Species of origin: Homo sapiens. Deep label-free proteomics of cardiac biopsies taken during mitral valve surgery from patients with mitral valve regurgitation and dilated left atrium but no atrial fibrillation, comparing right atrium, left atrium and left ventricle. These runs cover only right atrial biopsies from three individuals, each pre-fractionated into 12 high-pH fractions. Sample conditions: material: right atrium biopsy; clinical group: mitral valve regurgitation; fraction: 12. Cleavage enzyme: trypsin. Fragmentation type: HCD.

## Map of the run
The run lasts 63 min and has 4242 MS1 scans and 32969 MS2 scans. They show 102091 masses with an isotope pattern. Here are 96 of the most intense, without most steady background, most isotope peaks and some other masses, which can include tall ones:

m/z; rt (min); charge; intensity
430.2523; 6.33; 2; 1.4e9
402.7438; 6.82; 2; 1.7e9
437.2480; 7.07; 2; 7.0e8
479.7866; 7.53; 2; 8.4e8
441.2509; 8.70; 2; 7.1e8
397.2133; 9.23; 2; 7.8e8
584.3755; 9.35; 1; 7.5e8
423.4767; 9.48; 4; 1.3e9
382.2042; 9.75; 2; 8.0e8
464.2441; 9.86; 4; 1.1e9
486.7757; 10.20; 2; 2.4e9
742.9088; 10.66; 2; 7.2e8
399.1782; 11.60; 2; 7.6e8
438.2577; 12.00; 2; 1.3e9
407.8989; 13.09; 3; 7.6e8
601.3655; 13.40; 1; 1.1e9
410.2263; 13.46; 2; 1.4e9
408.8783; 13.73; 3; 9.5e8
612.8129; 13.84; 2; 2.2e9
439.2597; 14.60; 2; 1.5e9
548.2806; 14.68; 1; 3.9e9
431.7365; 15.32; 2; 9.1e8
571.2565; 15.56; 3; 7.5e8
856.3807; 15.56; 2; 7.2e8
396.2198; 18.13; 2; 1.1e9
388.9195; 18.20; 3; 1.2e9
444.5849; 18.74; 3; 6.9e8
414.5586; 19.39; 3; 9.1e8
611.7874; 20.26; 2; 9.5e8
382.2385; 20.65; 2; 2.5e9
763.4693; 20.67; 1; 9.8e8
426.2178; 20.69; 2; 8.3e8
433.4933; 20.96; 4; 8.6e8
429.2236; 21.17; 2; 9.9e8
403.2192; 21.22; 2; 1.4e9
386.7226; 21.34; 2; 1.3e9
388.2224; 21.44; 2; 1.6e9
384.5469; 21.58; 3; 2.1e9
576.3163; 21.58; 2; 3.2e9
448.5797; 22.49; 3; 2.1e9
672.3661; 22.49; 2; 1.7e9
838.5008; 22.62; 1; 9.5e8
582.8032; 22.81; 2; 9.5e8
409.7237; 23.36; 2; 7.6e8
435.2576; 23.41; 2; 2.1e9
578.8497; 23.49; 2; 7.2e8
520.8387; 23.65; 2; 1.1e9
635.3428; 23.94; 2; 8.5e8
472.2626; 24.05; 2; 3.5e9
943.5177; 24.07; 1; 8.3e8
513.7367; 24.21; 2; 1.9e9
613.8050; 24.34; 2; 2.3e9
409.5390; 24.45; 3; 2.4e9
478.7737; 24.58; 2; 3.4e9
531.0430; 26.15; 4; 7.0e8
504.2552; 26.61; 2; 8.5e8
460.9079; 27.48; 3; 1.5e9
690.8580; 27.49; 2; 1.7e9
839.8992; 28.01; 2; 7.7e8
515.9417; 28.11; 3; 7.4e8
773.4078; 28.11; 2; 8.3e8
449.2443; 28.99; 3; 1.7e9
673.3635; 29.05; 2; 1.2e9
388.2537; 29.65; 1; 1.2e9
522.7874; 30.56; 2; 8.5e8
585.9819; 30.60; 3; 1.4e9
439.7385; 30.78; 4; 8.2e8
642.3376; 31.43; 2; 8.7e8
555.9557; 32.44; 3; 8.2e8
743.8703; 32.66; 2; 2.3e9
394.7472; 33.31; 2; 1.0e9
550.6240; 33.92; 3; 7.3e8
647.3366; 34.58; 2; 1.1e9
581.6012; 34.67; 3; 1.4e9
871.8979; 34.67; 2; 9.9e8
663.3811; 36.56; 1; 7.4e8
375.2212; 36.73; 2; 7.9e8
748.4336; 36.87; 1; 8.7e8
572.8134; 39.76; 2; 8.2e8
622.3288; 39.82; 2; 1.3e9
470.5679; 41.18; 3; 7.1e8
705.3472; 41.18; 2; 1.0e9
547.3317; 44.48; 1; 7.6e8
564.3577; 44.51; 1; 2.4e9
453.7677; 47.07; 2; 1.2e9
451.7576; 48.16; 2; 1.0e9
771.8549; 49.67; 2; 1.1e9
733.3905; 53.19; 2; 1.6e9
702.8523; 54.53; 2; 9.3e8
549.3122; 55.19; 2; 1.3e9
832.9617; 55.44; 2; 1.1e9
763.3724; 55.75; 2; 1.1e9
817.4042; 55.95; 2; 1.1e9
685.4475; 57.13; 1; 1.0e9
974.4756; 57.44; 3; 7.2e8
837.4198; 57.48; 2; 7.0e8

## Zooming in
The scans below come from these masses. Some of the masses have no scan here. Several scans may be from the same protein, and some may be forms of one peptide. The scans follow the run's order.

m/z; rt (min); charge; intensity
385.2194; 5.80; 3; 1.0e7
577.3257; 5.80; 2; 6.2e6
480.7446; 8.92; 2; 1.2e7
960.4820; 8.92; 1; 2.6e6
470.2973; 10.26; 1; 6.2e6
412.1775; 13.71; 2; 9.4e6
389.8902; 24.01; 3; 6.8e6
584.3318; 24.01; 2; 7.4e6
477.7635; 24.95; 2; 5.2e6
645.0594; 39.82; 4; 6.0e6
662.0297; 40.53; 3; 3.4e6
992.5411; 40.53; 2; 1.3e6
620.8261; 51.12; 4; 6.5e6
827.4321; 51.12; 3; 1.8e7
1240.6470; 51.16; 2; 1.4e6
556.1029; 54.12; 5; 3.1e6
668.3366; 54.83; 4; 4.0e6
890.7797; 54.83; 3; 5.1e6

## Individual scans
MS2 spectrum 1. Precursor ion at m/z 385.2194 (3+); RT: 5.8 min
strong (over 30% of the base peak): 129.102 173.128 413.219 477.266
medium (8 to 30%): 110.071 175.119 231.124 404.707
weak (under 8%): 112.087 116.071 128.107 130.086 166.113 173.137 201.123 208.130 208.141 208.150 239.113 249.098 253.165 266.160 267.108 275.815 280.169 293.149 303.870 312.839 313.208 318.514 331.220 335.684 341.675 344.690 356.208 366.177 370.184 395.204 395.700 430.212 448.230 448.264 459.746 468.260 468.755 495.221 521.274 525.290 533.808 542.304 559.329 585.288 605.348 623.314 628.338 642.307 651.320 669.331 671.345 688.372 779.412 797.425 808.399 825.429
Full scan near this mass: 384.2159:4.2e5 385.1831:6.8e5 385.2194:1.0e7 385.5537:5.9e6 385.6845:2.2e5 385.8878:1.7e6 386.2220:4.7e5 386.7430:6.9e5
Leading candidate: SIKHEVERR
Conf.: 0.99
Also possible: nothing close
Peaks accounted for: y1 (175.119) | y2 (331.220) | y2++ (166.113) | y4 (559.329) | y4++ (280.169) | y5 (688.372) | y5++ (344.690) | y6 (825.429) | y6++ (413.219) | y6+++ (275.815) | y7++ (477.266) | y7+++ (318.514) | y8++ (533.808) | y8+++ (356.208) | b2 (201.123) | y2-H2O (313.208) | y4-NH3 (542.304) | y5-NH3 (671.345) | y5-H2O++ (335.684) | y6-NH3 (808.399) | y6-NH3++ (404.707) | y7-H2O++ (468.260) | y7-NH3++ (468.755) | y8-NH3++ (525.290) | b4-H2O (448.264) | a2 (173.128) | int(HE-CO) (239.113) | int(HE-H2O) (249.098) | int(KH) (266.160) | int(HE) (267.108) | int(HEV) (366.177) | int(KHE) (395.204) | int(HEVE) (495.221) | immonium H (110.071) | immonium R-NH3 (112.087)

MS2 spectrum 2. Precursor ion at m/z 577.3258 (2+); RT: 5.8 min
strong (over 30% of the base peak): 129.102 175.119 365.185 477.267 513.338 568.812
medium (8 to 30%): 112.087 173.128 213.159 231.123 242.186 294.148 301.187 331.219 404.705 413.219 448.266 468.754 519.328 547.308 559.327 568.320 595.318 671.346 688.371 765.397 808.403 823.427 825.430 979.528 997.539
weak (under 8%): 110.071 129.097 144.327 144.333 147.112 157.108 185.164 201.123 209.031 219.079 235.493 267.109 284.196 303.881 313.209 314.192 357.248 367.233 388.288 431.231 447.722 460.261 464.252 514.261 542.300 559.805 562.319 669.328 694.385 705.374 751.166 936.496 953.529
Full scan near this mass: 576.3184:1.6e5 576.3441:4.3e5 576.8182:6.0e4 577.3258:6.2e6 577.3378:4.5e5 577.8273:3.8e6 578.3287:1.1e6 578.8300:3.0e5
Same neutral mass as scan 1, at another charge and at about the same time. Shared peaks include that scan's b2, y1, y2, y4, y5, y6, y6++ and y7++.
Leading candidate: SIKHEVERR
Conf.: 0.99
Also possible: nothing close
Peaks accounted for: y1 (175.119) | y2 (331.219) | y3 (460.261) | y4 (559.327) | y5 (688.371) | y6 (825.430) | y6++ (413.219) | y7 (953.529) | y7++ (477.267) | b2 (201.123) | b5 (595.318) | b6 (694.385) | b7 (823.427) | b8 (979.528) | y1-H2O (157.108) | y2-H2O (313.209) | y2-NH3 (314.192) | y4-NH3 (542.300) | y5-NH3 (671.346) | y6-NH3 (808.403) | y6-NH3++ (404.705) | y7-NH3 (936.496) | y7-NH3++ (468.754) | b4-H2O (448.266) | a2 (173.128) | prec-H2O++ (568.320) | prec-NH3++ (568.812) | int(IK) (242.186) | int(HE) (267.109) | int(EVER) (514.261) | immonium H (110.071) | immonium R-NH3 (112.087)

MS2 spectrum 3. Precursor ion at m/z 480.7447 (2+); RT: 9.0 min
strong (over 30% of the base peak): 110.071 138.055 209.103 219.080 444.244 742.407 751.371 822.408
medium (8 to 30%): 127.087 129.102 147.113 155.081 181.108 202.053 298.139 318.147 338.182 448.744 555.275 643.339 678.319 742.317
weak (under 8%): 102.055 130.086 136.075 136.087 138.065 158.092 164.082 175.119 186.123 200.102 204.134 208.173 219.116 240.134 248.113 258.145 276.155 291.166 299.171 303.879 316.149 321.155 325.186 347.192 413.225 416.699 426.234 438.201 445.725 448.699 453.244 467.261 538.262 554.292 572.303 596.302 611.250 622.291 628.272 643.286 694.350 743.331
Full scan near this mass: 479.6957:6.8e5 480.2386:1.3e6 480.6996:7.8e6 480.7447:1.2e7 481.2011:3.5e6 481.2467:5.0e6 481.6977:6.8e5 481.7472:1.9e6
Leading candidate: AM(+15.99)VAQPAEK
Conf.: 0.99
Also possible: nothing close
Peaks accounted for: y1 (147.113) | y2 (276.155) | y3 (347.192) | y4 (444.244) | y5 (572.303) | y6 (643.339) | y7 (742.407) | b2 (219.080) | b3 (318.147) | y1-H2O (129.102) | y1-NH3 (130.086) | y2-H2O (258.145) | y4-H2O (426.234) | y5-H2O (554.292) | y5-NH3 (555.275) | b2-CH4SO (155.081) | b4-CH4SO (325.186) | b5-CH4SO (453.244) | prec-CH4SO++ (448.744) | int(PAE) (298.139) | int(VAQ) (299.171) | immonium E (102.055)

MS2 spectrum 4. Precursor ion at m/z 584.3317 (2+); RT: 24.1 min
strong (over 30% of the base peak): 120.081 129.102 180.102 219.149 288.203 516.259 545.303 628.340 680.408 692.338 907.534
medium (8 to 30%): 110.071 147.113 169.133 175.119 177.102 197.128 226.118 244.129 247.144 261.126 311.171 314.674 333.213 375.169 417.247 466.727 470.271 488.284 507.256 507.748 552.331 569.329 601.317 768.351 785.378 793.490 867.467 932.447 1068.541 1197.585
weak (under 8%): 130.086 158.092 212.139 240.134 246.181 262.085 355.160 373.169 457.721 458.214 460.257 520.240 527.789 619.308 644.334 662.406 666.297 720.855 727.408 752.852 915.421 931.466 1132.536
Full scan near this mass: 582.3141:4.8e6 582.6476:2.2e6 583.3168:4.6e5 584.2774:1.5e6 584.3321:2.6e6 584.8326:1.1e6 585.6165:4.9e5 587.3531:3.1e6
Leading candidate: LM(+15.99)NLPLHSVK
Conf.: 0.99
Also possible: nothing close
Peaks accounted for: y1 (147.113) | y2 (246.181) | y3 (333.213) | y4 (470.271) | y6 (680.408) | y7 (793.490) | y8 (907.534) | y9++ (527.789) | b2 (261.126) | b3 (375.169) | y1-H2O (129.102) | y1-NH3 (130.086) | b2-CH4SO (197.128) | b3-CH4SO (311.171) | prec-CH4SO++ (552.331) | immonium H (110.071)

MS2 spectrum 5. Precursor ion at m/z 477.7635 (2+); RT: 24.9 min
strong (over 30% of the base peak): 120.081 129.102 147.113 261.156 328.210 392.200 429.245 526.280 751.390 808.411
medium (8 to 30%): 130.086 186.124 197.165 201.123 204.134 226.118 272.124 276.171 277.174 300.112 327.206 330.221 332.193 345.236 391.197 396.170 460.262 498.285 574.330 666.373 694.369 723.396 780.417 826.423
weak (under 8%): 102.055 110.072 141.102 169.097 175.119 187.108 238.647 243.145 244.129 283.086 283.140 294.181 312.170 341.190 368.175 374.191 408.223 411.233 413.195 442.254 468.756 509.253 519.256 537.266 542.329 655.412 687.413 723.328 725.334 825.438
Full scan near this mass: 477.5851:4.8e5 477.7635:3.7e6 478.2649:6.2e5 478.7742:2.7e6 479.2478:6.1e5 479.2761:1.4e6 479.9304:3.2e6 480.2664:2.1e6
Leading candidate: C(+39.99)RILPAGGK
Conf.: 0.75
Also possible: nothing close
Peaks accounted for: y1 (147.113) | y2 (204.134) | y3 (261.156) | y4 (332.193) | y5 (429.245) | y6 (542.329) | y7 (655.412) | y7++ (328.210) | b2 (300.112) | b3 (413.195) | b4 (526.280) | b5++ (312.170) | b6 (694.369) | b7 (751.390) | b8 (808.411) | y1-H2O (129.102) | y1-NH3 (130.086) | y2-H2O (186.124) | y2-NH3 (187.108) | y3-H2O (243.145) | y3-NH3 (244.129) | b2-NH3 (283.086) | b3-NH3 (396.170) | b4-NH3 (509.253) | a4 (498.285) | a6 (666.373) | a7 (723.396) | a8 (780.417) | prec-H2O++ (468.756) | int(PA-CO) (141.102) | int(PA) (169.097) | int(PAG) (226.118) | int(PAGG) (283.140)

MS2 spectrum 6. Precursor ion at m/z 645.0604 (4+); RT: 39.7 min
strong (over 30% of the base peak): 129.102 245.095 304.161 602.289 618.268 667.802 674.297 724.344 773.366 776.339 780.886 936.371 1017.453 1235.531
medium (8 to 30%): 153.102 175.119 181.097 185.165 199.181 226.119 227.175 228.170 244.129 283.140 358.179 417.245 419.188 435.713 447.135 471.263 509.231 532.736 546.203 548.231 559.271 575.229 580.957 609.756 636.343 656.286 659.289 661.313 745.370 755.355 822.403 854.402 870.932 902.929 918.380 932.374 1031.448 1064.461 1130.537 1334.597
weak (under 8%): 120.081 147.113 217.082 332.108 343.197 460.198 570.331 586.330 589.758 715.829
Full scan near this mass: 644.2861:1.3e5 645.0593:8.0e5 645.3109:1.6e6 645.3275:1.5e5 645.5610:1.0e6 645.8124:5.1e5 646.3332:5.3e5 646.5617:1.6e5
Leading candidate: VKDTDDVPM(+15.99)ILVGNKC(+57.02)DLEDER
Conf.: 0.99
Also possible: nothing close
Peaks accounted for: y1 (175.119) | y2 (304.161) | y3 (419.188) | y4 (548.231) | y5 (661.313) | y6 (776.339) | y7 (936.371) | y8 (1064.461) | y8++ (532.736) | y9++ (589.758) | y10 (1235.531) | y10++ (618.268) | y11 (1334.597) | y11++ (667.802) | y12++ (724.344) | y13++ (780.886) | y14++ (854.402) | y15++ (902.929) | y15+++ (602.289) | b2 (228.170) | b3 (343.197) | b5 (559.271) | b6 (674.297) | b7 (773.366) | b8++ (435.713) | b9 (1017.453) | b9++ (509.231) | b10 (1130.537) | y10-NH3++ (609.756) | y11-NH3++ (659.289) | y12-NH3++ (715.829) | y14-CH4SO++ (822.403) | y15-CH4SO++ (870.932) | b6-H2O (656.286) | b7-H2O (755.355) | a7 (745.370) | int(IL-CO) (199.181) | int(DT) (217.082) | int(IL) (227.175) | int(KD) (244.129) | int(PM(+15.99)) (245.095) | int(DTD) (332.108) | int(PM(+15.99)I) (358.179) | int(DTDD) (447.135) | int(GNKC(+57.02)) (460.198) | int(PM(+15.99)IL) (471.263) | int(PM(+15.99)ILV) (570.331)

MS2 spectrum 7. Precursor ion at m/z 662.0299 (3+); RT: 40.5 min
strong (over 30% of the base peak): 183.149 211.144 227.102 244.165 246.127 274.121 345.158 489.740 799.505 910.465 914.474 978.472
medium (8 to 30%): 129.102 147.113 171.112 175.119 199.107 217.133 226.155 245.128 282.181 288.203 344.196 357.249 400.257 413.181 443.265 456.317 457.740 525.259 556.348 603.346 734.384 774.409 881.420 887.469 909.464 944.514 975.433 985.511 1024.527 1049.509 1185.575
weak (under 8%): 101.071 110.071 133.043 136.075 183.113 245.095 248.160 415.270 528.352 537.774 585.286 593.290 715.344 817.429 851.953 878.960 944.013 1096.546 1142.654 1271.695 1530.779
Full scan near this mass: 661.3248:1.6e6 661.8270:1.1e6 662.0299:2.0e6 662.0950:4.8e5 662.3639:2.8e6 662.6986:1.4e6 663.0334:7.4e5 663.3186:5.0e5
Leading candidate: PLASSEKENTQPFVVLPK
Conf.: 0.99
Also possible: nothing close
Peaks accounted for: y1 (147.113) | y2 (244.165) | y3 (357.249) | y4 (456.317) | y7 (799.505) | y7++ (400.257) | y10 (1142.654) | y11 (1271.695) | y15++ (851.953) | y16++ (887.469) | y17++ (944.013) | b2 (211.144) | b3 (282.181) | b6 (585.286) | b11 (1185.575) | b11++ (593.290) | b13++ (715.344) | y1-H2O (129.102) | y2-H2O (226.155) | y16-NH3++ (878.960) | a2 (183.149) | int(PFV) (344.196) | int(PFVV) (443.265) | int(PFVVL) (556.348) | immonium Q (101.071) | y17++ iso1 (944.514)

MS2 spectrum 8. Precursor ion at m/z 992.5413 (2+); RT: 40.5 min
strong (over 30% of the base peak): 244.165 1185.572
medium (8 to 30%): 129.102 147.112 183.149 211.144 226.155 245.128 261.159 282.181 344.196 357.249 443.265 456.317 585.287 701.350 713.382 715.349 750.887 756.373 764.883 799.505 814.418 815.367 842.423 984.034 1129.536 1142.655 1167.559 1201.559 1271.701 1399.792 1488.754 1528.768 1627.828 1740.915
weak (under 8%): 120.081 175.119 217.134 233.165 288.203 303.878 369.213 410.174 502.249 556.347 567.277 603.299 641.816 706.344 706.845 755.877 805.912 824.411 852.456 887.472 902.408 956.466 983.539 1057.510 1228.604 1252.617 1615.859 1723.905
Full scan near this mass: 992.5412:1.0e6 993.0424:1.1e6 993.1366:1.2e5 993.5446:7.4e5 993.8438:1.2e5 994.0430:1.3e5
Same neutral mass as scan 7, at another charge and at about the same time. Shared peaks include scan 7's y1, y2, y3, y4, y7, y10, y11 and y16++.
Leading candidate: PLASSEKENTQPFVVLPK
Conf.: 0.99
Also possible: nothing close
Peaks accounted for: y1 (147.112) | y2 (244.165) | y3 (357.249) | y4 (456.317) | y7 (799.505) | y10 (1142.655) | y11 (1271.701) | y12 (1399.792) | y14 (1615.859) | y16++ (887.472) | b2 (211.144) | b3 (282.181) | b4 (369.213) | b6 (585.287) | b7 (713.382) | b8 (842.423) | b9 (956.466) | b10 (1057.510) | b11 (1185.572) | b12++ (641.816) | b13++ (715.349) | b14 (1528.768) | b14++ (764.883) | b15 (1627.828) | b15++ (814.418) | b16 (1740.915) | y1-H2O (129.102) | y2-H2O (226.155) | b6-H2O (567.277) | b8-H2O (824.411) | b11-H2O (1167.559) | b13-H2O++ (706.344) | b14-H2O++ (755.877) | b14-NH3++ (756.373) | b15-NH3++ (805.912) | a2 (183.149) | prec-H2O++ (983.539) | prec-NH3++ (984.034) | int(PF-CO) (217.134) | int(PF) (245.128) | int(PFV) (344.196) | int(PFVV) (443.265) | int(PFVVL) (556.347) | immonium F (120.081) | b13-H2O++ iso1 (706.845)

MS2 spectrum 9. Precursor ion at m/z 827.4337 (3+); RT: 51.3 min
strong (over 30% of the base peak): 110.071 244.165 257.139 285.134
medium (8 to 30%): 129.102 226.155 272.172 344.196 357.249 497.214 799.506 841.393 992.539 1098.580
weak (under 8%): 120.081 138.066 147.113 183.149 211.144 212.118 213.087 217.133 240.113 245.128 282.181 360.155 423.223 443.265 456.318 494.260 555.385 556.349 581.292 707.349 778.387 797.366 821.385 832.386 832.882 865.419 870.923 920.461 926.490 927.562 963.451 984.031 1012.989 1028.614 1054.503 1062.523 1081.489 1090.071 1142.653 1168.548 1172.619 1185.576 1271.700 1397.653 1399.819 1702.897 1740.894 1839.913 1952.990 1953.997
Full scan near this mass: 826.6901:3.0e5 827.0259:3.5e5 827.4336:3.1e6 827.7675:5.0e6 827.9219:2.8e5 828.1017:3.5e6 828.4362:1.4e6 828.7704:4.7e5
Compared with scan 8, this peptide measures about 496.21 Da heavier. The peaks in common include that scan's y1, y2, y3, y4, y7, y10 and y11. Shifted by that mass, divided by the ion's charge: scan 8's b2 to 707.349 (b6 here), b3 to 778.387 (b7 here), b4 to 865.419 (b8 here), b6 to 1081.489 (b10 here), b13++ to 963.451 (b17++ here).
Leading candidate: HFPDPLASSEKENTQPFVVLPK
Conf.: 0.99
Also possible: nothing close
Peaks accounted for: y1 (147.113) | y2 (244.165) | y3 (357.249) | y4 (456.318) | y5 (555.385) | y7 (799.506) | y8 (927.562) | y9 (1028.614) | y10 (1142.653) | y11 (1271.700) | y15 (1702.897) | y18++ (992.539) | y20++ (1098.580) | b2 (285.134) | b4 (497.214) | b6 (707.349) | b7 (778.387) | b8 (865.419) | b10 (1081.489) | b15++ (841.393) | b17++ (963.451) | b18++ (1012.989) | b19++ (1062.523) | y1-H2O (129.102) | y2-H2O (226.155) | y18-NH3++ (984.031) | y20-NH3++ (1090.071) | b15-H2O++ (832.386) | b15-NH3++ (832.882) | a2 (257.139) | int(PL-CO) (183.149) | int(PL) (211.144) | int(PD) (213.087) | int(FP-CO) (217.133) | int(FP) (245.128) | int(PLA) (282.181) | int(PFV) (344.196) | int(FPD) (360.155) | int(PDPL) (423.223) | int(PFVV) (443.265) | int(PDPLA) (494.260) | int(PFVVL) (556.349) | int(PDPLAS) (581.292) | immonium H (110.071) | immonium F (120.081)

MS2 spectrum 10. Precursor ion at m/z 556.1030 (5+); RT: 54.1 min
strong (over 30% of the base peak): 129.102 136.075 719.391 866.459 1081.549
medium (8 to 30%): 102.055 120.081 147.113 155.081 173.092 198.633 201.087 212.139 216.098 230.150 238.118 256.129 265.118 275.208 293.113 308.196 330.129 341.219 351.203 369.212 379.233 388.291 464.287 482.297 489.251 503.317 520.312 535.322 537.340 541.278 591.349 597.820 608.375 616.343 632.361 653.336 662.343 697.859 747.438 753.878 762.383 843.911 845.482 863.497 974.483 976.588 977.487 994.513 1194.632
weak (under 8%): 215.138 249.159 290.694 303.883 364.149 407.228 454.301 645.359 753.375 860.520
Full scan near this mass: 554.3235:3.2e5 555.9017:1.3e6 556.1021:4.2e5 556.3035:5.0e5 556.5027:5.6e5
Leading candidate: TKPPLAPGTILYEAELSQFSEDIKK picked at isotope +1
Conf.: 0.99
Also possible: nothing close
Peaks accounted for: y1 (147.113) | y2 (275.208) | y3 (388.291) | y4 (503.317) | y5 (632.361) | y6 (719.391) | y7 (866.459) | y8 (994.513) | y9 (1081.549) | y9++ (541.278) | y10 (1194.632) | y10++ (597.820) | y11++ (662.343) | y12++ (697.859) | y13++ (762.383) | y14++ (843.911) | b2 (230.150) | b5 (537.340) | b6 (608.375) | b9 (863.497) | b10 (976.588) | y1-H2O (129.102) | y8-NH3 (977.487) | y8-NH3++ (489.251) | y11-H2O++ (653.336) | y13-H2O++ (753.375) | b2-H2O (212.139) | b4-NH3 (407.228) | b5-NH3 (520.312) | b6-NH3 (591.349) | b9-H2O (845.482) | int(PG) (155.081) | int(EA-CO) (173.092) | int(EA) (201.087) | int(TI) (215.138) | int(SQ) (216.098) | int(PGT-H2O) (238.118) | int(PGT) (256.129) | int(YE-CO) (265.118) | int(YE) (293.113) | int(PPL) (308.196) | int(EAE) (330.129) | int(YEA) (364.149) | int(PGTI) (369.212) | int(PPLA) (379.233) | int(PGTIL) (482.297) | int(PGTILY) (645.359) | immonium E (102.055) | immonium F (120.081) | immonium Y (136.075) | y13-H2O++ iso1 (753.878)

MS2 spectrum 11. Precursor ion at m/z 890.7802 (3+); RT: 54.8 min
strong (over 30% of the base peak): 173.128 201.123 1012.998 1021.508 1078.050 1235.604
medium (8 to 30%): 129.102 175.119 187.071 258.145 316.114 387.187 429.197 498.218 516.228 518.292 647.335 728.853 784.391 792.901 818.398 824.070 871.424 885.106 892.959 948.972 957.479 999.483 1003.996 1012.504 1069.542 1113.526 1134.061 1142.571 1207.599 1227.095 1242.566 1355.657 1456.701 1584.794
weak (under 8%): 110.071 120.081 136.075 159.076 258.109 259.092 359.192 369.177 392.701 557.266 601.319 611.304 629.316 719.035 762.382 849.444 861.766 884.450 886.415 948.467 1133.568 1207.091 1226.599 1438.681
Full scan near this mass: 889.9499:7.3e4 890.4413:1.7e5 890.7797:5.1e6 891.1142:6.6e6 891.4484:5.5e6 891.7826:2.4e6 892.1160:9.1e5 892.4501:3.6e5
Leading candidate: SLGEEIQESLKTLENQSHETLER
Conf.: 0.99
Also possible: nothing close
Peaks accounted for: y1 (175.119) | y4 (518.292) | y5 (647.335) | y6 (784.391) | y6++ (392.701) | y7 (871.424) | y8 (999.483) | y9 (1113.526) | y9++ (557.266) | y10 (1242.566) | y11 (1355.657) | y12 (1456.701) | y12++ (728.853) | y13 (1584.794) | y13++ (792.901) | y14++ (849.444) | y15++ (892.959) | y16++ (957.479) | y17++ (1021.508) | y18++ (1078.050) | y19++ (1142.571) | y20++ (1207.091) | y21++ (1235.604) | y21+++ (824.070) | y22+++ (861.766) | b2 (201.123) | b3 (258.145) | b4 (387.187) | b5 (516.228) | b6 (629.316) | b8 (886.415) | b18++ (1012.504) | y12-H2O (1438.681) | y15-NH3++ (884.450) | y16-H2O++ (948.467) | y16-NH3++ (948.972) | y17-NH3++ (1012.998) | y18-NH3++ (1069.542) | y19-H2O++ (1133.568) | y19-NH3++ (1134.061) | y21-H2O++ (1226.599) | y21-NH3++ (1227.095) | b4-H2O (369.177) | b5-H2O (498.218) | b6-H2O (611.304) | a2 (173.128) | a4 (359.192) | a6 (601.319) | prec-NH3+++ (885.106) | int(GE-CO) (159.076) | int(GE) (187.071) | int(QE) (258.109) | int(EE) (259.092) | int(GEE) (316.114) | int(LGEE) (429.197) | immonium H (110.071) | y20++ iso1 (1207.599)

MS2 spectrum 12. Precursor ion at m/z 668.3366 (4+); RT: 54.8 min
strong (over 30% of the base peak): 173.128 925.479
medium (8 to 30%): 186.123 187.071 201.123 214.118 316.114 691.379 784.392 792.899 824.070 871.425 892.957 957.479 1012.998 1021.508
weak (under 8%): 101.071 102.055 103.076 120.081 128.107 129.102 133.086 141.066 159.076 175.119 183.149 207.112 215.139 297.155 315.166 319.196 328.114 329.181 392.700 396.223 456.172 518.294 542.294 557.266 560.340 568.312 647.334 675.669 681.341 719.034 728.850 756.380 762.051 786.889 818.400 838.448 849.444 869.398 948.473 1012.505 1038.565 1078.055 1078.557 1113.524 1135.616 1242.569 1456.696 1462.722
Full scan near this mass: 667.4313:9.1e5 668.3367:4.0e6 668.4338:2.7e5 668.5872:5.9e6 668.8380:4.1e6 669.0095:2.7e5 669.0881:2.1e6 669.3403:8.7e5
Same neutral mass as scan 11, in a different charge state and at about the same time. The peaks in common include scan 11's y12++, y13++, y14++, y15++, y16++, y17++, y18++ and y21+++.
Leading candidate: SLGEEIQESLKTLENQSHETLER
Conf.: 0.99
Also possible: nothing close
Peaks accounted for: y1 (175.119) | y4 (518.294) | y5 (647.334) | y6 (784.392) | y6++ (392.700) | y7 (871.425) | y9 (1113.524) | y9++ (557.266) | y10 (1242.569) | y12 (1456.696) | y12++ (728.850) | y13++ (792.899) | y14++ (849.444) | y15++ (892.957) | y16++ (957.479) | y17++ (1021.508) | y17+++ (681.341) | y18++ (1078.055) | y18+++ (719.034) | y19+++ (762.051) | y21+++ (824.070) | b2 (201.123) | b18++ (1012.505) | y5-H2O++ (315.166) | y16-H2O++ (948.473) | y17-NH3++ (1012.998) | a2 (173.128) | int(GE-CO) (159.076) | int(GE) (187.071) | int(TL) (215.139) | int(GEE) (316.114) | immonium Q (101.071) | immonium E (102.055) | y18++ iso1 (1078.557)

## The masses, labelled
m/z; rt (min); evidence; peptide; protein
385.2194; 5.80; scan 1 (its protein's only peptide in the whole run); SIKHEVERR; CLPB (rests on one peptide)
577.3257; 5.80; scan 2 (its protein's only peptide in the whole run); SIKHEVERR; CLPB (rests on one peptide)
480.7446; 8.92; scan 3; AM(+15.99)VAQPAEK; NIBAN1
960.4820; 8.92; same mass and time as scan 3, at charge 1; AM(+15.99)VAQPAEK; NIBAN1
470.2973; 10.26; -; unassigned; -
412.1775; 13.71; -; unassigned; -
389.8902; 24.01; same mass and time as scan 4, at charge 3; LM(+15.99)NLPLHSVK; NIBAN1
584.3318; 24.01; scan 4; LM(+15.99)NLPLHSVK; NIBAN1
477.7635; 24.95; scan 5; C(+39.99)RILPAGGK (uncertain); NIBAN1, if the peptide is right
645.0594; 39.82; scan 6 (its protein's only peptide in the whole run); VKDTDDVPM(+15.99)ILVGNKC(+57.02)DLEDER; RAP1B (or a close relative) (rests on one peptide)
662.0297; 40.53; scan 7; PLASSEKENTQPFVVLPK; NIBAN1
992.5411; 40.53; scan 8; PLASSEKENTQPFVVLPK; NIBAN1
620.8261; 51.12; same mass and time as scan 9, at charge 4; HFPDPLASSEKENTQPFVVLPK; NIBAN1
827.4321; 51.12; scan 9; HFPDPLASSEKENTQPFVVLPK; NIBAN1
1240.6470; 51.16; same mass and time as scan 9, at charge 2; HFPDPLASSEKENTQPFVVLPK; NIBAN1
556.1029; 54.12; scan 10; TKPPLAPGTILYEAELSQFSEDIKK picked at isotope +1; NIBAN1
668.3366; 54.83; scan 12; SLGEEIQESLKTLENQSHETLER; NES
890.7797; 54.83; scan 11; SLGEEIQESLKTLENQSHETLER; NES

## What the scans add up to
- Scans 3, 4, 7, 8, 9 and 10: 5 peptides of Protein Niban 1 (NIBAN1, Q9BZQ8). These scans cover residues 61-85, 139-160, 329-337 and 396-405 of its 928 residues. Scan 5 may belong here too.